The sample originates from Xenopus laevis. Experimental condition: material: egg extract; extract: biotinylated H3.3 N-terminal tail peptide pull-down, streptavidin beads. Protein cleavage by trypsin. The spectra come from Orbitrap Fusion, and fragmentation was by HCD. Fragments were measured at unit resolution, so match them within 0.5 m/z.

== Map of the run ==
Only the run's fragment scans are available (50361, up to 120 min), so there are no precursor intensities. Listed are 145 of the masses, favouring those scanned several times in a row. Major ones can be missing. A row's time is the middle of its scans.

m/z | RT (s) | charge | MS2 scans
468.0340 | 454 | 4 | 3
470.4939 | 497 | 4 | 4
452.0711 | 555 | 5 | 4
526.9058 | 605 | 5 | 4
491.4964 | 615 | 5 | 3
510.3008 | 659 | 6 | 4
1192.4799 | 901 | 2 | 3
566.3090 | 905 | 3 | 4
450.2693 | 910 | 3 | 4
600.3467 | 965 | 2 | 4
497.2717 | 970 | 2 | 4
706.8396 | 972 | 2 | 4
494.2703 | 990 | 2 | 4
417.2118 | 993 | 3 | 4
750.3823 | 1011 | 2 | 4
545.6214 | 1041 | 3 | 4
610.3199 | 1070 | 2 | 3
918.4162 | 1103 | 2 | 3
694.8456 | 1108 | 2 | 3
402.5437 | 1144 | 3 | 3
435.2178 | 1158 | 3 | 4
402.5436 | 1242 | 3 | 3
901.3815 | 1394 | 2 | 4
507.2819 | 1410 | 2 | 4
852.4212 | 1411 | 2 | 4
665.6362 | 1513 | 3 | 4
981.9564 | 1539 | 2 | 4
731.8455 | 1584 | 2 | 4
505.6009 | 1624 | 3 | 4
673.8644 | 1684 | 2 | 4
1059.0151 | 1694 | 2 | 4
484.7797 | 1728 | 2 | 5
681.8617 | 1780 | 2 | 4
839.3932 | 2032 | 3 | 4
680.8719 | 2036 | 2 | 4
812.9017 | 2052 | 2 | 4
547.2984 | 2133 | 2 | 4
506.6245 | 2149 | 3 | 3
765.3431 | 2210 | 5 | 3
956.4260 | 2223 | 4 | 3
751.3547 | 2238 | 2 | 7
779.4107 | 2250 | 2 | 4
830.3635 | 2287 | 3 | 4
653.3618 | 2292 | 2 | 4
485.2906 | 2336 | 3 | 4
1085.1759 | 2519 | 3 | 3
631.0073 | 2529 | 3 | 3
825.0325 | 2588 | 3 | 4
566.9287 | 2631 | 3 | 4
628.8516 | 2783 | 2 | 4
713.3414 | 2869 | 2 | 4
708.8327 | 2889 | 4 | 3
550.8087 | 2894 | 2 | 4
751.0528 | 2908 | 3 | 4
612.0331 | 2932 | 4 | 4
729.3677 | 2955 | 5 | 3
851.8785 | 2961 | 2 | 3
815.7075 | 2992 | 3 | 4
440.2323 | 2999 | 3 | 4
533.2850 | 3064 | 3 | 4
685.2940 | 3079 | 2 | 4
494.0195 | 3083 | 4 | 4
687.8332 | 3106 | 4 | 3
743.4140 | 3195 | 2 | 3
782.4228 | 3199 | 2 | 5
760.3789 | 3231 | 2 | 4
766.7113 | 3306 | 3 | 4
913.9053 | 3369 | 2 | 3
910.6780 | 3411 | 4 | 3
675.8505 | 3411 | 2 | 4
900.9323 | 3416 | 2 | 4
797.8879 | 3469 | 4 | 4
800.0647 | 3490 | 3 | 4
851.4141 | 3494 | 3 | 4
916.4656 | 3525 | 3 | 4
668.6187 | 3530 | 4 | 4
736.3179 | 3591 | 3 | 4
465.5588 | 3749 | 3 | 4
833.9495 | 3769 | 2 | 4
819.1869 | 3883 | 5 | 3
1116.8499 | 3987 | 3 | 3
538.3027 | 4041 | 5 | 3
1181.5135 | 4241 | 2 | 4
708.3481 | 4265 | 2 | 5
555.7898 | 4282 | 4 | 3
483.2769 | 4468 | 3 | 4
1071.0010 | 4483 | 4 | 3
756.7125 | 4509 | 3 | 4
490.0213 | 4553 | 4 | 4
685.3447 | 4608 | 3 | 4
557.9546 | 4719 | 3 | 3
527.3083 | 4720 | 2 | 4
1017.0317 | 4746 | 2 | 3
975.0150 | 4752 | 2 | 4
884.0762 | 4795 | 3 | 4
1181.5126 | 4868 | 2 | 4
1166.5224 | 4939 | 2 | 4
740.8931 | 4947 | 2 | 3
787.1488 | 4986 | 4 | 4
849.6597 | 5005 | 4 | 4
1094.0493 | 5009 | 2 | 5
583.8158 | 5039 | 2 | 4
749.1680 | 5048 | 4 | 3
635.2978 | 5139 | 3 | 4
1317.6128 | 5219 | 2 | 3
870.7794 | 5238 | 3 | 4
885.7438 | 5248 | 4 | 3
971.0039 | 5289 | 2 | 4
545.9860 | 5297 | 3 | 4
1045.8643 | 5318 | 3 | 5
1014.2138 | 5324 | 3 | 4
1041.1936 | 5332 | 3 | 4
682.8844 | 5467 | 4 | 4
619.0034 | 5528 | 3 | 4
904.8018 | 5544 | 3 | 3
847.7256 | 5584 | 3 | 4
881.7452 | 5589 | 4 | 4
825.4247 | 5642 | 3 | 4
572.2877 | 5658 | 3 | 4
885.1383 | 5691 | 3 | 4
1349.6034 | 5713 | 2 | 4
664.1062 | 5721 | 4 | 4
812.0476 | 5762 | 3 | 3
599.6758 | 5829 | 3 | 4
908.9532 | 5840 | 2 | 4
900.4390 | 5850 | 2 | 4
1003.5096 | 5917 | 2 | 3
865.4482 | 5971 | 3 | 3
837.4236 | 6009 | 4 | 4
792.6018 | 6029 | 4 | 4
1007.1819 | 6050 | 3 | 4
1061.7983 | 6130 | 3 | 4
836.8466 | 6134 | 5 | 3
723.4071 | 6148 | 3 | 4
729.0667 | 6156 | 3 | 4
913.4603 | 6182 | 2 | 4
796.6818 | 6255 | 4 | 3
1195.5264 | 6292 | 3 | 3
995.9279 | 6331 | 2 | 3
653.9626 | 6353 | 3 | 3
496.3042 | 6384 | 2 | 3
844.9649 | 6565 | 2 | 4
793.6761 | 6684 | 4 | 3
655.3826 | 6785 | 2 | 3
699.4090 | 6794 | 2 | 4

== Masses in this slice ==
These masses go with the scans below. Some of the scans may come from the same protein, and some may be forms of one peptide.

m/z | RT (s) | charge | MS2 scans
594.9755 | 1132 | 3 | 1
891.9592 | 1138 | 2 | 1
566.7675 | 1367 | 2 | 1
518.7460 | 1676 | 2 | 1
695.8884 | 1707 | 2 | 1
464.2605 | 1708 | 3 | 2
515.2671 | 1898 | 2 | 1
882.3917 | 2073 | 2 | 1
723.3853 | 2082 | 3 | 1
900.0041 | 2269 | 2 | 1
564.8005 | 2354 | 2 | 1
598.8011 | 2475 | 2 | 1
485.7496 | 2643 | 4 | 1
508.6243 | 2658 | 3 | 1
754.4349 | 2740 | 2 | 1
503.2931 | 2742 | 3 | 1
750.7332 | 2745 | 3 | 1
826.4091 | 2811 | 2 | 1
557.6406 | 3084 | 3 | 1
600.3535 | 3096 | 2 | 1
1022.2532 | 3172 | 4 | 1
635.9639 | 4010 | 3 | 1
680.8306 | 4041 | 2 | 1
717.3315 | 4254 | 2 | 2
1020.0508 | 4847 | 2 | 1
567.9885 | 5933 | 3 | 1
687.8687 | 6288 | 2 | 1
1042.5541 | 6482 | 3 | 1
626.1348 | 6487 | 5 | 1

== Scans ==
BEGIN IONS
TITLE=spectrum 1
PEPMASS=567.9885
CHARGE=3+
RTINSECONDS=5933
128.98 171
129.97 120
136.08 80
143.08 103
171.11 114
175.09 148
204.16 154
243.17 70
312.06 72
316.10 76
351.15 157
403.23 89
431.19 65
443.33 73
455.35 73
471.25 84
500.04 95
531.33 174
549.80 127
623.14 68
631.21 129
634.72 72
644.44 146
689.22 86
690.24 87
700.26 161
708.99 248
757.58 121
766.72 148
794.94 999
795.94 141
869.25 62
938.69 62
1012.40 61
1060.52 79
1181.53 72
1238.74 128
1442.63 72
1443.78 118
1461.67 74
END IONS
Interpreted peaks:
794.94 y15^2+
708.99 y13^2+
700.26 b7
351.15 y3
204.16 y2
766.72 y14^2+
644.44 y12^2+
1238.74 b12
757.58 y14-H2O^2+
171.11 b2
143.08 a2
1181.53 b11
Putative peptide: IGDEEVGRIVIGLFGK
Confidence: 99%
Source protein: a variant or close relative of Peptidyl-prolyl cis-trans isomerase (ppib.S, Q5XGR3)

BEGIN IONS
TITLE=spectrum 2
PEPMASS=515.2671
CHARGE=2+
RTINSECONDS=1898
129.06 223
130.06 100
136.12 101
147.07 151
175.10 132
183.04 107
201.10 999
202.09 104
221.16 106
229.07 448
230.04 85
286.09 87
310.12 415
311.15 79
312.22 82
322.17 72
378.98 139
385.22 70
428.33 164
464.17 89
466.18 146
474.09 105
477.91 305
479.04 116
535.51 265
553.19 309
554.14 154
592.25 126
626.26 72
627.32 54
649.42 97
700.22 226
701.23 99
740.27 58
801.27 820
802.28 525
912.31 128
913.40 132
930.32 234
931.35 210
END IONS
Interpreted peaks:
201.10 a2
801.27 y7
802.28 y7 13C
229.07 b2
310.12 y2
553.19 y5
930.32 y8
700.22 y6
129.06 y1-H2O
147.07 y1
466.18 y4
913.40 y8-NH3
136.12 Y immonium
701.23 y6 13C
312.22 b3-H2O
Putative peptide: VETFSGVYK
Confidence: 99%
Source protein: Small ribosomal subunit protein eS7 (rps7, P02362)

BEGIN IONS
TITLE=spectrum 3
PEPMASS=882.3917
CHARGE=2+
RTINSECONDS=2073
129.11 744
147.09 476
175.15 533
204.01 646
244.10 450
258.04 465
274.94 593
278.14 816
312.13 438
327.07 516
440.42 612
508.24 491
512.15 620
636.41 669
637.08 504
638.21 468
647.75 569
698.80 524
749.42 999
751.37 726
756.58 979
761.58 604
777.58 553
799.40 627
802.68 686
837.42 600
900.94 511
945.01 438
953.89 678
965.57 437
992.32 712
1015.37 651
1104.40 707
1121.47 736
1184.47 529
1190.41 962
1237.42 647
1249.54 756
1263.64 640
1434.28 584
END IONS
Interpreted peaks:
749.42 y6
278.14 y2
1249.54 y10
129.11 y1-H2O
1121.47 y9
992.32 y8
636.41 y5
1015.37 b9
147.09 y1
312.13 b3-H2O
Putative peptide: LSEGQQEENLENDMK
Confidence: 99%
Source protein: Rab GTPase-binding effector protein 1 (rabep1.L, A0A8J0UEB8)

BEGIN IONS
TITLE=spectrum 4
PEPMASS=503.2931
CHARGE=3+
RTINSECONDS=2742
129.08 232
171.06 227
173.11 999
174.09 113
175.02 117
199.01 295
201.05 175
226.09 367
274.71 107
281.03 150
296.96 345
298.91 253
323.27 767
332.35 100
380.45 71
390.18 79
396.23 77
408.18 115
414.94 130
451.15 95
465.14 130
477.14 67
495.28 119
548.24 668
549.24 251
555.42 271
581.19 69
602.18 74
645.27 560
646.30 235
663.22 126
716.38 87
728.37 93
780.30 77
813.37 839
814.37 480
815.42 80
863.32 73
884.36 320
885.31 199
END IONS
Interpreted peaks:
173.11 a2
813.37 y7
323.27 y5^2+
548.24 y4
645.27 y5
814.37 y7 13C
226.09 y3^2+
884.36 y8
555.42 y10^2+
549.24 y4 13C
646.30 y5 13C
885.31 y8 13C
201.05 b2
175.02 y1
274.71 y4^2+
451.15 y3
716.38 y6
863.32 b9
Putative peptide: SLPTPKAPAPPLYR
Confidence: 99%
Source protein: a variant or close relative of 60S ribosomal protein L18a (XELAEV_18021206mg, A0A974HR59)

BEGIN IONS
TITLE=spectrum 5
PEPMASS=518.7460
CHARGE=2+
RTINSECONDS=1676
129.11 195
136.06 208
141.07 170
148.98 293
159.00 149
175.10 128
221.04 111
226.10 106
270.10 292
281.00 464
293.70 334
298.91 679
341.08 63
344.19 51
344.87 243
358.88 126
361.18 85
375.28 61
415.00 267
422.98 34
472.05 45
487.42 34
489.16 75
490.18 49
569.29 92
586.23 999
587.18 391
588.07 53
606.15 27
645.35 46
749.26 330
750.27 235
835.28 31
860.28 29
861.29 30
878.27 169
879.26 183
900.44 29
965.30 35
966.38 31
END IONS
Interpreted peaks:
586.23 y4
587.18 y4 13C
293.70 y4^2+
749.26 y5
270.10 b3-H2O
136.06 Y immonium
141.07 b2-H2O
878.27 y6
175.10 y1
569.29 y4-NH3
361.18 y2
489.16 y3
375.28 y5^2+
344.19 y2-NH3
965.30 y7
861.29 y6-NH3
860.28 y6-H2O
Putative peptide: ASEYPQWR
Confidence: 99%
Source protein: methylcrotonoyl-CoA carboxylase (LOC108714206, A0A8J1MYD4)

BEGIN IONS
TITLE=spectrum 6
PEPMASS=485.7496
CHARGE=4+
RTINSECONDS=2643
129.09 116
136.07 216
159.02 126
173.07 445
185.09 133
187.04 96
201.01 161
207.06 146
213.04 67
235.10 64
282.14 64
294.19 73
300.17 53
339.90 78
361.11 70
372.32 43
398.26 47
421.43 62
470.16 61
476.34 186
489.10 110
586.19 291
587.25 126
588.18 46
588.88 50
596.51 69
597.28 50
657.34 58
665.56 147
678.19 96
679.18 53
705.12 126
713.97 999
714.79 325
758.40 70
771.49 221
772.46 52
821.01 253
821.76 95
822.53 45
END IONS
Against scan 5, the neutral mass is about 903.49 Da heavier. The peaks in common include scan 5's y2, y3 and y4.
Interpreted peaks:
713.97 y11^2+
586.19 y4
821.01 y13^2+
771.49 y12^2+
136.07 Y immonium
476.34 y11^3+
665.56 y10^2+
159.02 W immonium
587.25 y4 13C
489.10 y3
187.04 b2
678.19 b12^2+
361.11 y2
282.14 b3-H2O
300.17 b3
Putative peptide: VSLVDPHRASEYPQWR
Confidence: 99%
Source protein: methylcrotonoyl-CoA carboxylase (LOC108714206, A0A8J1MYD4)

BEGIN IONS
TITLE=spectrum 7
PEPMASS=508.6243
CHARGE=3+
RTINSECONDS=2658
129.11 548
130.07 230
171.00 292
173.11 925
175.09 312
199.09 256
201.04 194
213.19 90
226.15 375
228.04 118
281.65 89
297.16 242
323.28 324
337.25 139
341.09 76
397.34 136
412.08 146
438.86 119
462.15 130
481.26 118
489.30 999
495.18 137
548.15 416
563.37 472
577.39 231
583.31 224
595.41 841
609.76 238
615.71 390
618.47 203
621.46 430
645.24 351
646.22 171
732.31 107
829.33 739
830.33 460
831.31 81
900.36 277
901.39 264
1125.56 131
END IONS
Interpreted peaks:
173.11 a2
829.33 y7
563.37 y10^2+
830.33 y7 13C
548.15 y4
226.15 y3^2+
645.24 y5
323.28 y5^2+
175.09 y1
900.36 y8
201.04 b2
646.22 y5 13C
1125.56 y10
732.31 y6
Putative peptide: SLPTPKAPSPPLYR
Confidence: 99%
Source protein: 60S ribosomal protein L18a (XELAEV_18021206mg, A0A974HR59)

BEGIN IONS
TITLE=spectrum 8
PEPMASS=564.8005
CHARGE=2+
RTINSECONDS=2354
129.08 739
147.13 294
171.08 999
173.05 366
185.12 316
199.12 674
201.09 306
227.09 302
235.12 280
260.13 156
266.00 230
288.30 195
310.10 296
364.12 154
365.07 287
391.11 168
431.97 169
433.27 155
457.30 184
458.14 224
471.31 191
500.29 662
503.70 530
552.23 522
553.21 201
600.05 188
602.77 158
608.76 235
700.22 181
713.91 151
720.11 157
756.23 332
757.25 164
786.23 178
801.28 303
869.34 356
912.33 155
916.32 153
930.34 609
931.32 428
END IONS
Relative to scan 2, this peptide measures about 99.07 Da heavier. Shared peaks include scan 2's y1, y5, y6, y7 and y8.
Interpreted peaks:
171.08 a2
129.08 y1-H2O
199.12 b2
930.34 y8
931.32 y8 13C
801.28 y7
310.10 y2 or b3-H2O
147.13 y1
553.21 y5
700.22 y6
391.11 y3-H2O
912.33 y8-H2O
Putative peptide: VVETFSGVYK
Confidence: 98%
Source protein: a variant or close relative of Small ribosomal subunit protein eS7 (rps7, P02362)

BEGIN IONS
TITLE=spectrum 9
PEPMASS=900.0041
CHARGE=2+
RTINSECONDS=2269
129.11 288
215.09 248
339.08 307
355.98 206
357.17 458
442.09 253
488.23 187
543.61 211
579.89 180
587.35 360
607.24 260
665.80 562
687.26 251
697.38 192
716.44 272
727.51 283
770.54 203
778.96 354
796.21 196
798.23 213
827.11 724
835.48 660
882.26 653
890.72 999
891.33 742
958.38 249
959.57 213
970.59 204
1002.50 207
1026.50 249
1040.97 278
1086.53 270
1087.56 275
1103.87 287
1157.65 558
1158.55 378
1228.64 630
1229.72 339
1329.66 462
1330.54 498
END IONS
Interpreted peaks:
890.72 parent-H2O^2+
827.11 b16^2+
835.48 y16^2+
1228.64 y12
665.80 y13^2+
1157.65 y11
1329.66 y13
357.17 b3
1158.55 y11 13C
587.35 y6
778.96 y15^2+
1229.72 y12 13C
339.08 b3-H2O
129.11 y1-H2O
716.44 y7
1086.53 y10
958.38 y9
215.09 a2
970.59 b9
488.23 y5
Putative peptide: ELNITAAKEIEVGAGRK
Confidence: 99%
Source protein: Small ribosomal subunit protein eS7 (rps7, P02362)

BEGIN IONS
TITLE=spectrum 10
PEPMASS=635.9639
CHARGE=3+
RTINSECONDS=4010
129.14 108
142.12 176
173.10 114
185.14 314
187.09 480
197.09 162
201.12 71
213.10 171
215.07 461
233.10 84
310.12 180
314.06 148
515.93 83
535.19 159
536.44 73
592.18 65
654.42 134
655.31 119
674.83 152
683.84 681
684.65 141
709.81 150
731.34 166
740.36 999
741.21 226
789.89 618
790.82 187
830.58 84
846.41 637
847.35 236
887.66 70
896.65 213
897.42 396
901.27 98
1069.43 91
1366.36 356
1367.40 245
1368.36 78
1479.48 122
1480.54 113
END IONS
Interpreted peaks:
740.36 y15^2+
683.84 y14^2+
846.41 y17^2+
789.89 y16^2+
187.09 a2
215.07 b2
1366.36 y14
1367.40 y14 13C
896.65 y18^2+
310.12 b3-H2O
731.34 y15-H2O^2+
197.09 b2-H2O
535.19 y5-H2O
674.83 y14-H2O^2+
654.42 b7
1479.48 y15
1480.54 y15 13C
887.66 y18-H2O^2+
592.18 y18-H2O^3+
Putative peptide: ITLVIGGCHGGES(-18.01)FAM(+15.99)CGR
Confidence: 20%
Alternative assignments: ITLVIGGCHGGE(-18.01)SFAM(+15.99)CGR (prob. 10%)
Source protein: methylcrotonoyl-CoA carboxylase (LOC108714206, A0A8J1MYD4), if the peptide is right

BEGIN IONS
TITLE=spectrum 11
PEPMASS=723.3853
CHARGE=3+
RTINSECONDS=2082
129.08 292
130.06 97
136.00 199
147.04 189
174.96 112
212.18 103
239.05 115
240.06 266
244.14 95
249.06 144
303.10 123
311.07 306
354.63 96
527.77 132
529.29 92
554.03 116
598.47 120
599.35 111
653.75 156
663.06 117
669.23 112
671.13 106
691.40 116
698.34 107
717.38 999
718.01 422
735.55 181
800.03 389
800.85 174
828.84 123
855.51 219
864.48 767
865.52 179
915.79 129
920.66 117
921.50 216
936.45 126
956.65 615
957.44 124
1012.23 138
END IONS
Interpreted peaks:
717.38 parent-H2O^3+
864.48 y14^2+
956.65 b8 or y16^2+
800.03 y13^2+
735.55 y12^2+
303.10 y2
671.13 y11^2+
Putative peptide: QQALEEEQARLQALKEQR
Confidence: 90%
Source protein: Phosphatidylinositol-binding clathrin assembly protein (XELAEV_18042100mg, A0A974C4L6)

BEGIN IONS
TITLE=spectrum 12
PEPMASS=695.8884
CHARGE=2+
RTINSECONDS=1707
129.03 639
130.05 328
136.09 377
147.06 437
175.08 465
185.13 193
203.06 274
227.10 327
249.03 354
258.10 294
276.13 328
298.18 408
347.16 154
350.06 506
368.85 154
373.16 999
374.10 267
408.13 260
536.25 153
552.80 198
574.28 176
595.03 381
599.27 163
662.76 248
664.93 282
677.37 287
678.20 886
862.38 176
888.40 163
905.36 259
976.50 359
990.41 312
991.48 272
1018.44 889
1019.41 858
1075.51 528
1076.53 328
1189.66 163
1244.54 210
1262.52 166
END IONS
Interpreted peaks:
373.16 y3
1018.44 b9
129.03 y1-H2O
1075.51 y9
175.08 a2
147.06 y1
298.18 b3-H2O
595.03 y10^2+
136.09 Y immonium
976.50 y8
1076.53 y9 13C
276.13 y2
258.10 y2-H2O
203.06 b2
374.10 y3 13C
905.36 b8
1244.54 b11
185.13 b2-H2O
862.38 y7
888.40 b8-NH3
Putative peptide: TTIVNRYGLPEK
Confidence: 99%
Source protein: Thyroglobulin type-1 domain-containing protein (XELAEV_18028769mg, A0A974CS18)

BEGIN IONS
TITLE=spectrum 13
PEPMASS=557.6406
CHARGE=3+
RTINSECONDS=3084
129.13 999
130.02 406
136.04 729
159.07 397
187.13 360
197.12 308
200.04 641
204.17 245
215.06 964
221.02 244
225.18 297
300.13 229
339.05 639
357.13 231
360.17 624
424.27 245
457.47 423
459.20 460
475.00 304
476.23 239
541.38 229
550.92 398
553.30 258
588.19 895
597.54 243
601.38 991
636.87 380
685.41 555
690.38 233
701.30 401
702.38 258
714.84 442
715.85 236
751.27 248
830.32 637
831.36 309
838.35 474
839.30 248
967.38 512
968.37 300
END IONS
Compared with scan 9, the neutral mass is about 128.09 Da lighter. Shared peaks include scan 9's b3. Shifted by that mass, divided by the ion's charge: scan 9's y5 to 360.17 (y4 here), y6 to 459.20 (y5 here), y7 to 588.19 (y6 here), y9 to 830.32 (y8 here), y13^2+ to 601.38 (y12^2+ here).
Interpreted peaks:
601.38 y12^2+
215.06 a2
588.19 y6
339.05 b3-H2O
830.32 y8
360.17 y4
459.20 y5
714.84 y14^2+
701.30 y7
550.92 y11^2+
831.36 y8 13C
553.30 b5-H2O
357.13 b3
Putative peptide: ELNITAAKEIEVGAGR
Confidence: 99%
Source protein: Small ribosomal subunit protein eS7 (rps7, P02362)

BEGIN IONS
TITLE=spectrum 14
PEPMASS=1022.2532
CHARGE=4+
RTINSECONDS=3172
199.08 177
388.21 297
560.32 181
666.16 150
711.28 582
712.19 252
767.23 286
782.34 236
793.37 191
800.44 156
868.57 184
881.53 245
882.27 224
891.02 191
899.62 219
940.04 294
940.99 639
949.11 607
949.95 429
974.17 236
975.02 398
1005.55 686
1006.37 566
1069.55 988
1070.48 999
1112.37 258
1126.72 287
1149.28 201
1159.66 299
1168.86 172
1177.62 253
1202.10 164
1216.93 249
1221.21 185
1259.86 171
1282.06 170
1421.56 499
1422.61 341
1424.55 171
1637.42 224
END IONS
Interpreted peaks:
1069.55 b19^2+
1005.55 b18^2+
949.11 b17^2+
711.28 y7
975.02 y19^2+
1422.61 y14
1159.66 b21-H2O^2+
388.21 y4
940.04 b17-H2O^2+
712.19 y7 13C
881.53 y9
782.34 y8
899.62 b16^2+
1168.86 b21^2+
Putative peptide: SSAHEIKDLHDNFTDSVLQPTISQPN(+0.98)QNSVAVSHPSGK
Confidence: 30%
Alternative assignments: SSAHEIKDLHDNFTDSVLQPTISQPNQ(+0.98)NSVAVSHPSGK (prob. 25%); SSAHEIKDLHDNFTDSVLQPTISQPNQN(+0.98)SVAVSHPSGK (prob. 20%); SSAHEIKDLHDNFTDSVLQPTISQ(+0.98)PNQNSVAVSHPSGK (prob. 5%)
Source protein: Phosphatidylinositol-binding clathrin assembly protein (XELAEV_18042100mg, A0A974C4L6)

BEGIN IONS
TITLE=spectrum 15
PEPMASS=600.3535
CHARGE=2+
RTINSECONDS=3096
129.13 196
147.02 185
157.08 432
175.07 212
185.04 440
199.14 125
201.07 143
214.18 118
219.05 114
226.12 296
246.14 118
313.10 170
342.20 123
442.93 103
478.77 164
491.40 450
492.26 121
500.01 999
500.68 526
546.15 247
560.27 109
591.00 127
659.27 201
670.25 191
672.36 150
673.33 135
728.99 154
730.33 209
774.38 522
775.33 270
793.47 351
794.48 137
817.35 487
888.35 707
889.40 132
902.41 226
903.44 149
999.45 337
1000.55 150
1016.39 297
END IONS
Interpreted peaks:
500.01 y9^2+
774.38 y7
491.40 y9-H2O^2+
999.45 y9
775.33 y7 13C
902.41 y8
129.13 y1-H2O
147.02 y1
1000.55 y9 13C
903.44 y8 13C
201.07 b2
342.20 y3-NH3
246.14 y2
560.27 y5
Putative peptide: LSPQTLNSIVK
Confidence: 99%
Source protein: Grancalcin L homeolog (gca.L, Q6GPL6)

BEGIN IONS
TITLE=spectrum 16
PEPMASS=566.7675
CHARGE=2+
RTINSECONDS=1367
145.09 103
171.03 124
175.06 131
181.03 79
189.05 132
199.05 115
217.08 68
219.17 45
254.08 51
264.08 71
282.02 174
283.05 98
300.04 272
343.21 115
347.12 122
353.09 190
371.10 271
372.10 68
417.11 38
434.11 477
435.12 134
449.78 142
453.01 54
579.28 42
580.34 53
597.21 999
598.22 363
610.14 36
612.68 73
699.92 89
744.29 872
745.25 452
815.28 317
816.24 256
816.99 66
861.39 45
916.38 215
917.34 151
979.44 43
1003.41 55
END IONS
Interpreted peaks:
597.21 y5
744.29 y6
434.11 y4
745.25 y6 13C
598.22 y5 13C
815.28 y7
300.04 b3-H2O
371.10 b4-H2O
916.38 y8
917.34 y8 13C
449.78 y8-H2O^2+
435.12 y4 13C
189.05 a2
175.06 y1
347.12 y3
199.05 b2-H2O
217.08 b2
1003.41 y9
580.34 y5-NH3
579.28 y5-H2O
417.11 y4-NH3
Putative peptide: ESTAFYSTAR
Confidence: 99%
Source protein: methylcrotonoyl-CoA carboxylase (LOC108714206, A0A8J1MYD4)

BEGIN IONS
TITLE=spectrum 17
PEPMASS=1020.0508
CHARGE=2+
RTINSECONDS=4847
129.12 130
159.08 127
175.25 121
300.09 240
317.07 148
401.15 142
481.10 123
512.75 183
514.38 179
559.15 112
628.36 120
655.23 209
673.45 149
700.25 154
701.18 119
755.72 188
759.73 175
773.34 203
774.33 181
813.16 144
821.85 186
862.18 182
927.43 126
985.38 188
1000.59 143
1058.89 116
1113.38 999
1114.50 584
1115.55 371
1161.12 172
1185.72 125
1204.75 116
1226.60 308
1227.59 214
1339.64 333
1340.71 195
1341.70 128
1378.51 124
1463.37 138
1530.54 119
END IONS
Interpreted peaks:
1113.38 y10
1114.50 y10 13C
1339.64 y12
1226.60 y11
300.09 b2
1227.59 y11 13C
773.34 y7
1340.71 y12 13C
700.25 b6
317.07 y3
813.16 b7 or y15^2+
159.08 W immonium
559.15 a5
Putative peptide: LWDDGIILPQDSRNVIGK
Confidence: 90%
Source protein: methylcrotonoyl-CoA carboxylase (LOC108714206, A0A8J1MYD4)

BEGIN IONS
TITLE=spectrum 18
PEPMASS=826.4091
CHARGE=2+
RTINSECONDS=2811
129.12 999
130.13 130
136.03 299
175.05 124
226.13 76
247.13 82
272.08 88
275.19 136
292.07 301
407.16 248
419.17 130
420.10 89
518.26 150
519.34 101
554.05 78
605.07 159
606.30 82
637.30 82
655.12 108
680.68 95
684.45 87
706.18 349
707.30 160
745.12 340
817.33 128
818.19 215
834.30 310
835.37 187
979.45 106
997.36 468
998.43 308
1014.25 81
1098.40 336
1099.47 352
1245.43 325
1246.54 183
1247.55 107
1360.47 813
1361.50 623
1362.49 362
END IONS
Interpreted peaks:
1360.47 y11
1361.50 y11 13C
997.36 y8
706.18 y6
745.12 y12^2+
1098.40 y9
1245.43 y10
834.30 y7
998.43 y8 13C
292.07 b2
407.16 b3
818.19 b6
835.37 y7 13C
1246.54 y10 13C
707.30 y6 13C
605.07 y5
518.26 y4
817.33 parent-H2O^2+
175.05 y1
655.12 b5
979.45 y8-H2O
680.68 y11^2+
554.05 b4
Putative peptide: YKDFTYQTSPVFR
Confidence: 99%
Source protein: methylcrotonoyl-CoA carboxylase (LOC108714206, A0A8J1MYD4)

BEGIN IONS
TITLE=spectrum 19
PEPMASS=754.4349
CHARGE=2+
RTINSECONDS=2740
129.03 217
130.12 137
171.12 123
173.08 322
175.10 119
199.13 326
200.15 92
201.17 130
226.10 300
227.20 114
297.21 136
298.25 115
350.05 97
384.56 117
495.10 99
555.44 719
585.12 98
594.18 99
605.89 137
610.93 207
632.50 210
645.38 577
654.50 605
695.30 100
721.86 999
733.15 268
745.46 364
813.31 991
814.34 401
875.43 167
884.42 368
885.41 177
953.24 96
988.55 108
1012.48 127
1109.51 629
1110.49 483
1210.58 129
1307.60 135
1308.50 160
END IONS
Same neutral mass as scan 4, in a different charge state and at about the same time. Recurring here: that scan's b2, y1, y5, y7, y8 and y10^2+.
Interpreted peaks:
813.31 y7
555.44 y10^2+
1109.51 y10
654.50 y12^2+
645.38 y5
1110.49 y10 13C
814.34 y7 13C
884.42 y8
745.46 parent-H2O^2+
173.08 a2
885.41 y8 13C
605.89 y11^2+
1307.60 y12
201.17 b2
1210.58 y11
1012.48 y9
175.10 y1
695.30 b7
Putative peptide: SLPTPKAPAPPLYR
Confidence: 99%
Source protein: a variant or close relative of 60S ribosomal protein L18a (XELAEV_18021206mg, A0A974HR59)

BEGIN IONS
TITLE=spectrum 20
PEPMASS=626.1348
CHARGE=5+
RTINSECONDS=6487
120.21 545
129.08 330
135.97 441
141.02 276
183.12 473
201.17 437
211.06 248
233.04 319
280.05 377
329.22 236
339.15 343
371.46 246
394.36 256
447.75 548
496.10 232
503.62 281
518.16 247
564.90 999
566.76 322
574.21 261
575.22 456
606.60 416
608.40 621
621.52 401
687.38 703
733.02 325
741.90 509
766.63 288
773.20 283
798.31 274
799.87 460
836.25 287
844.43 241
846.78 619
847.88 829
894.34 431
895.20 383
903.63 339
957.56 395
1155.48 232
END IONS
Interpreted peaks:
687.38 b6
846.78 y15^2+
447.75 y8^2+
120.21 F immonium
741.90 y13^2+
183.12 a2
135.97 Y immonium
894.34 y8
903.63 y16^2+
798.31 y14^2+
574.21 b5
211.06 b2
1155.48 b12-H2O
Putative peptide: LPTVYLVDSGGAFLPLQAELFPDKQHGGR at M+1
Confidence: 90%
Source protein: methylcrotonoyl-CoA carboxylase (LOC108714206, A0A8J1MYD4)

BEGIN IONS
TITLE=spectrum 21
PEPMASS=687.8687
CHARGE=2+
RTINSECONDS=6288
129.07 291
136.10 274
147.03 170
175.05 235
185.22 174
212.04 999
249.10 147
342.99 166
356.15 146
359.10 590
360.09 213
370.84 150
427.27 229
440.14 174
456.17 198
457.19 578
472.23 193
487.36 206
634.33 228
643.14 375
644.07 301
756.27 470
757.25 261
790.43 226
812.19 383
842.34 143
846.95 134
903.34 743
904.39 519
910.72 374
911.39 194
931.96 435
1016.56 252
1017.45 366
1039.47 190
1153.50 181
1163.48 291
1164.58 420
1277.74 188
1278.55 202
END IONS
Interpreted peaks:
212.04 b2
903.34 y7
359.10 b3
457.19 y4
904.39 y7 13C
756.27 y6
643.14 y5
1163.48 y9
757.25 y6 13C
1016.56 y8
175.05 y1
360.09 y3
472.23 b4
1277.74 y10
440.14 y4-NH3
Putative peptide: PNFLFLWPNAR
Confidence: 99%
Source protein: methylcrotonoyl-CoA carboxylase (LOC108714206, A0A8J1MYD4)

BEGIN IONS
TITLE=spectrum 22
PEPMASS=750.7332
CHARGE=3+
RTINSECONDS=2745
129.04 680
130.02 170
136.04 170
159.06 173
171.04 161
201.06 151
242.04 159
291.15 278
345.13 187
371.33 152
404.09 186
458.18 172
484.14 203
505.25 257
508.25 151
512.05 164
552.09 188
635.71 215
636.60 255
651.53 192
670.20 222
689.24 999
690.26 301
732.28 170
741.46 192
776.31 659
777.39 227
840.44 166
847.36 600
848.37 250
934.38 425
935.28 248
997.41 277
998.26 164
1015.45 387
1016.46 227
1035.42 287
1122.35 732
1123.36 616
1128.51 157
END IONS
Interpreted peaks:
689.24 y7
1122.35 y12
129.04 y1-H2O
776.31 y8
1123.36 y12 13C
847.36 y9
934.38 y10
1015.45 b10
690.26 y7 13C
1035.42 y11
291.15 y3
997.41 b10-H2O
505.25 y5
848.37 y9 13C
935.28 y10 13C
1016.46 b10 13C
777.39 y8 13C
670.20 b6
484.14 b4
345.13 y7^2+
404.09 y4
840.44 y18^2+
998.26 b10-H2O 13C
242.04 b2
1128.51 b11
508.25 b10^2+
Putative peptide: LKEISVGSNSISTSASPSTLSGK
Confidence: 99%
Source protein: Phosphatidylinositol-binding clathrin assembly protein (XELAEV_18042100mg, A0A974C4L6)

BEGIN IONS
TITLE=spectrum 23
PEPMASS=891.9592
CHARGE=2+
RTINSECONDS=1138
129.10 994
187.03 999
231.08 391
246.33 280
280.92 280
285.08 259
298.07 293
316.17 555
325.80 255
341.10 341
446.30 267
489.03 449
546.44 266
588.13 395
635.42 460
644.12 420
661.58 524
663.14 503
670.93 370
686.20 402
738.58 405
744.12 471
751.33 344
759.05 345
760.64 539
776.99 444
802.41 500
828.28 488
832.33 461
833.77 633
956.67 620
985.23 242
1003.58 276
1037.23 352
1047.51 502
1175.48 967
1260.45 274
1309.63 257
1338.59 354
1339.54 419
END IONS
Interpreted peaks:
187.03 a2
129.10 y1-H2O
1175.48 y10
316.17 b3
1047.51 y9
1338.59 y11
298.07 b3-H2O
246.33 y2
Putative peptide: TITEYKLNDDDKTVK
Confidence: 90%
Source protein: Eukaryotic translation initiation factor 3 subunit G-A (eif3g-a, Q6DJI8)

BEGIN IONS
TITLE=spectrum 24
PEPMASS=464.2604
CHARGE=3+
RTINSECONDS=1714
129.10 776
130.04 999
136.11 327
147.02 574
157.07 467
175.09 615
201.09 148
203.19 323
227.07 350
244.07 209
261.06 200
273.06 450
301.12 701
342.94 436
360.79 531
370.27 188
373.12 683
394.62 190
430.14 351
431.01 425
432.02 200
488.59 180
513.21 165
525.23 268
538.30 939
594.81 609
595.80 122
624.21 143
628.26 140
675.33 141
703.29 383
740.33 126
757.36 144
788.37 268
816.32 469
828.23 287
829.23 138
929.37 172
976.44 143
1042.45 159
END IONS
Same neutral mass as scan 12, at another charge and at about the same time. The peaks in common include scan 12's b2, y1, y3, y8 and y10^2+.
Interpreted peaks:
538.30 y9^2+
129.10 y1-H2O
373.12 y3
175.09 a2
594.81 y10^2+
147.02 y1
342.94 b6^2+
136.11 Y immonium
203.19 b2
525.23 y5-H2O
244.07 y4^2+
488.59 y8^2+
976.44 y8
Putative peptide: TTIVNRYGLPEK
Confidence: 99%
Source protein: Thyroglobulin type-1 domain-containing protein (XELAEV_18028769mg, A0A974CS18)

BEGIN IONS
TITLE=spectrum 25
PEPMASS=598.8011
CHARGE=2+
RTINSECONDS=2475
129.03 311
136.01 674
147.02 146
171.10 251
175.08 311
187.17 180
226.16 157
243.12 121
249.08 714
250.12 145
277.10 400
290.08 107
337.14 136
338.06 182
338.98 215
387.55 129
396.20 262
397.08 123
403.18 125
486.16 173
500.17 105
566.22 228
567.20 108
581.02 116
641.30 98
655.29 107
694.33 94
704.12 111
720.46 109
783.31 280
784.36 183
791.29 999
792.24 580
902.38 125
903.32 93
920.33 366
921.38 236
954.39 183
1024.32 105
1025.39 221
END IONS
Interpreted peaks:
791.29 y6
249.08 a2
792.24 y6 13C
277.10 b2
920.33 y7
175.08 y1
396.20 y6^2+
921.38 y7 13C
566.22 y4
403.18 y3
902.38 y7-H2O
567.20 y4 13C
290.08 y2
694.33 y5
Putative peptide: YLEPQYIDR
Confidence: 99%
Source protein: MGC82249 protein (dctn3.S, Q6NTT9)

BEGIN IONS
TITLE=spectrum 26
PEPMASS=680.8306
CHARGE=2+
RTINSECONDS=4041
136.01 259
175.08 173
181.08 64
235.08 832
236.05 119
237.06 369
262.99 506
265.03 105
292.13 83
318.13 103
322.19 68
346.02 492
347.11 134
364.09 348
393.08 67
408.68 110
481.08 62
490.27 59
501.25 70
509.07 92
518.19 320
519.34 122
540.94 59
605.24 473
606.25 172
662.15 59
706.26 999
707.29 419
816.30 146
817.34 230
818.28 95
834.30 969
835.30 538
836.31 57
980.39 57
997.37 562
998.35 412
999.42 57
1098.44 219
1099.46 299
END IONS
Compared with scan 18, this peptide measures about 291.16 Da lighter. Shared peaks include that scan's y1, y4, y5, y6, y7, y8 and y9. Shifted by that mass: scan 18's b4 to 262.99 (b2 here), b5 to 364.09 (b3 here).
Interpreted peaks:
706.26 y6
834.30 y7
235.08 a2
997.37 y8
835.30 y7 13C
262.99 b2
346.02 b3-H2O
605.24 y5
707.29 y6 13C
998.35 y8 13C
364.09 b3
518.19 y4
136.01 Y immonium
817.34 y7-NH3
1098.44 y9
175.08 y1
606.25 y5 13C
816.30 y7-H2O
519.34 y4 13C
408.68 y7-H2O^2+
818.28 y7-NH3 13C
509.07 b4-H2O
501.25 y4-NH3
322.19 y2
490.27 y8-H2O^2+
980.39 y8-NH3
Putative peptide: DFTYQTSPVFR
Confidence: 99%
Source protein: methylcrotonoyl-CoA carboxylase (LOC108714206, A0A8J1MYD4)

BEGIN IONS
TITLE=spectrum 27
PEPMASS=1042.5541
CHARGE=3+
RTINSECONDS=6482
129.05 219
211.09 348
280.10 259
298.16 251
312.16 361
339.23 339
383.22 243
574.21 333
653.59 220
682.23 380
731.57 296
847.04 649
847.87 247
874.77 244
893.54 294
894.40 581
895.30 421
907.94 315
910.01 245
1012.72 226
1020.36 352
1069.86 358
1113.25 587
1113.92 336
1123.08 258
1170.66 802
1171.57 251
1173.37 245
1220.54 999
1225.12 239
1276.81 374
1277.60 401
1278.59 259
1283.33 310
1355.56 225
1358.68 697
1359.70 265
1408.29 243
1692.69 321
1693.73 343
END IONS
Interpreted peaks:
1220.54 y23^2+
1170.66 y22^2+
1358.68 y25^2+
847.04 y15^2+
1113.25 y21^2+
894.40 y8
895.30 y8 13C
1277.60 b24-H2O^2+
682.23 y6
1276.81 y24^2+
312.16 b3
1069.86 y20^2+
211.09 b2
1693.73 y15 13C
574.21 b5
1692.69 y15
1283.33 y11
1173.37 b12
383.22 a4
1012.72 y18^2+
Putative peptide: LPTVYLVDSGGAFLPLQAELFPDKQHGGR
Confidence: 99%
Source protein: methylcrotonoyl-CoA carboxylase (LOC108714206, A0A8J1MYD4)

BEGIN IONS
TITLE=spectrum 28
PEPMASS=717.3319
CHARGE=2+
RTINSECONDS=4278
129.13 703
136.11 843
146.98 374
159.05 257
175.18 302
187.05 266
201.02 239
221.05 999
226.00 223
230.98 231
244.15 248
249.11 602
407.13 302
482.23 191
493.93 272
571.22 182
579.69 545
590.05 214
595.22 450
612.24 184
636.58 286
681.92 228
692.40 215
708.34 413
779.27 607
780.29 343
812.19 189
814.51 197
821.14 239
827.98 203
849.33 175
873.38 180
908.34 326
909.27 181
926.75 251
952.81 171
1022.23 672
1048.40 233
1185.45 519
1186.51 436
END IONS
Interpreted peaks:
221.05 a2
136.11 Y immonium
1022.23 y9
779.27 y7
249.11 b2
1185.45 y10
595.22 y5
1186.51 y10 13C
780.29 y7 13C
908.34 y8
175.18 y1
230.98 b2-H2O
909.27 y8 13C
Putative peptide: TFYNEAIMSAMR
Confidence: 99%
Source protein: methylcrotonoyl-CoA carboxylase (LOC108714206, A0A8J1MYD4)

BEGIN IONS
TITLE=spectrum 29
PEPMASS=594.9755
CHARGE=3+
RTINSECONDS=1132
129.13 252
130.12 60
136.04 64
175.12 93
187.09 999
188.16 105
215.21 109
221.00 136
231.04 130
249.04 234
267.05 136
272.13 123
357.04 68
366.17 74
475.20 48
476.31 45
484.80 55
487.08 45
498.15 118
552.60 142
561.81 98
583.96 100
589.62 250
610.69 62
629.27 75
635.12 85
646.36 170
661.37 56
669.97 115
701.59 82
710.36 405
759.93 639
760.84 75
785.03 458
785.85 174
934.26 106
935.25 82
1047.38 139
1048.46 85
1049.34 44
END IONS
Interpreted peaks:
187.09 a2
785.03 y13^2+
129.13 y1-H2O
1047.38 y9
669.97 y11^2+
215.21 b2
934.26 y8
1048.46 y9 13C
136.04 Y immonium
475.20 y4
Putative peptide: TITEYKLNDDDKTVK
Confidence: 90%
Source protein: Eukaryotic translation initiation factor 3 subunit G-A (eif3g-a, Q6DJI8)

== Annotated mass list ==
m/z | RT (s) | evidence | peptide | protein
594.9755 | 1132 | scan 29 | TITEYKLNDDDKTVK | eif3g-a
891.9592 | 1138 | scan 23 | TITEYKLNDDDKTVK | eif3g-a
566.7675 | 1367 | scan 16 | ESTAFYSTAR | methylcrotonoyl-CoA carboxylase (A0A8J1MYD4)
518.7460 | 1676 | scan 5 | ASEYPQWR | methylcrotonoyl-CoA carboxylase (A0A8J1MYD4)
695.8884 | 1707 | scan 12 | TTIVNRYGLPEK | Thyroglobulin type-1 domain-containing protein (A0A974CS18)
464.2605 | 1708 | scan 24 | TTIVNRYGLPEK | Thyroglobulin type-1 domain-containing protein (A0A974CS18)
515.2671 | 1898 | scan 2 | VETFSGVYK | rps7
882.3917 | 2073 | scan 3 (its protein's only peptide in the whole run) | LSEGQQEENLENDMK | rabep1.L (rests on one peptide)
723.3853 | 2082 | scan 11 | QQALEEEQARLQALKEQR | Phosphatidylinositol-binding clathrin assembly protein (A0A974C4L6)
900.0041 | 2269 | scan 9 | ELNITAAKEIEVGAGRK | rps7
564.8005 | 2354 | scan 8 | VVETFSGVYK | a variant or close relative of rps7
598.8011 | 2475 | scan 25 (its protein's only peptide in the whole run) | YLEPQYIDR | dctn3.S (rests on one peptide)
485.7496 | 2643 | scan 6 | VSLVDPHRASEYPQWR | methylcrotonoyl-CoA carboxylase (A0A8J1MYD4)
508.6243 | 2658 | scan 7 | SLPTPKAPSPPLYR | 60S ribosomal protein L18a (A0A974HR59)
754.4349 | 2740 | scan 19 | SLPTPKAPAPPLYR | a variant or close relative of 60S ribosomal protein L18a (A0A974HR59)
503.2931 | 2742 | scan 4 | SLPTPKAPAPPLYR | a variant or close relative of 60S ribosomal protein L18a (A0A974HR59)
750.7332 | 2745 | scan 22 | LKEISVGSNSISTSASPSTLSGK | Phosphatidylinositol-binding clathrin assembly protein (A0A974C4L6)
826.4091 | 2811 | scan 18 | YKDFTYQTSPVFR | methylcrotonoyl-CoA carboxylase (A0A8J1MYD4)
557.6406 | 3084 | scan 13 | ELNITAAKEIEVGAGR | rps7
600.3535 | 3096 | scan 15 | LSPQTLNSIVK | gca.L
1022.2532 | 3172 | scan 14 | SSAHEIKDLHDNFTDSVLQPTISQPN(+0.98)QNSVAVSHPSGK (site uncertain) | Phosphatidylinositol-binding clathrin assembly protein (A0A974C4L6)
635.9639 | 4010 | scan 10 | ITLVIGGCHGGES(-18.01)FAM(+15.99)CGR (only a guess) | methylcrotonoyl-CoA carboxylase (A0A8J1MYD4), if the peptide is right
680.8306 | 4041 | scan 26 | DFTYQTSPVFR | methylcrotonoyl-CoA carboxylase (A0A8J1MYD4)
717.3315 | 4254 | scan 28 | TFYNEAIMSAMR | methylcrotonoyl-CoA carboxylase (A0A8J1MYD4)
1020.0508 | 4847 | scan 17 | LWDDGIILPQDSRNVIGK | methylcrotonoyl-CoA carboxylase (A0A8J1MYD4)
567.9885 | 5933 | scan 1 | IGDEEVGRIVIGLFGK | a variant or close relative of ppib.S
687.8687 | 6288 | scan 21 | PNFLFLWPNAR | methylcrotonoyl-CoA carboxylase (A0A8J1MYD4)
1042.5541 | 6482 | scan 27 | LPTVYLVDSGGAFLPLQAELFPDKQHGGR | methylcrotonoyl-CoA carboxylase (A0A8J1MYD4)
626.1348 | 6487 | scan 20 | LPTVYLVDSGGAFLPLQAELFPDKQHGGR at M+1 | methylcrotonoyl-CoA carboxylase (A0A8J1MYD4)

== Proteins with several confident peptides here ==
- Scans 2, 8, 9 and 13: 4 peptides of Small ribosomal subunit protein eS7 (rps7, P02362) or of its close relatives.
- Scans 4, 7 and 19: 2 peptides of 60S ribosomal protein L18a (XELAEV_18021206mg, A0A974HR59) or of its close relatives.
- Scans 5, 6, 16, 17, 18, 20, 21, 26, 27 and 28: 9 peptides of methylcrotonoyl-CoA carboxylase (LOC108714206, A0A8J1MYD4). These scans cover residues 170-210, 468-494, 522-549 and 559-571 of its 572 residues. Scan 10 may belong here too.
- Scans 11, 14 and 22: 3 peptides of Phosphatidylinositol-binding clathrin assembly protein (XELAEV_18042100mg, A0A974C4L6). These scans cover residues 325-365 and 492-529 of its 652 residues.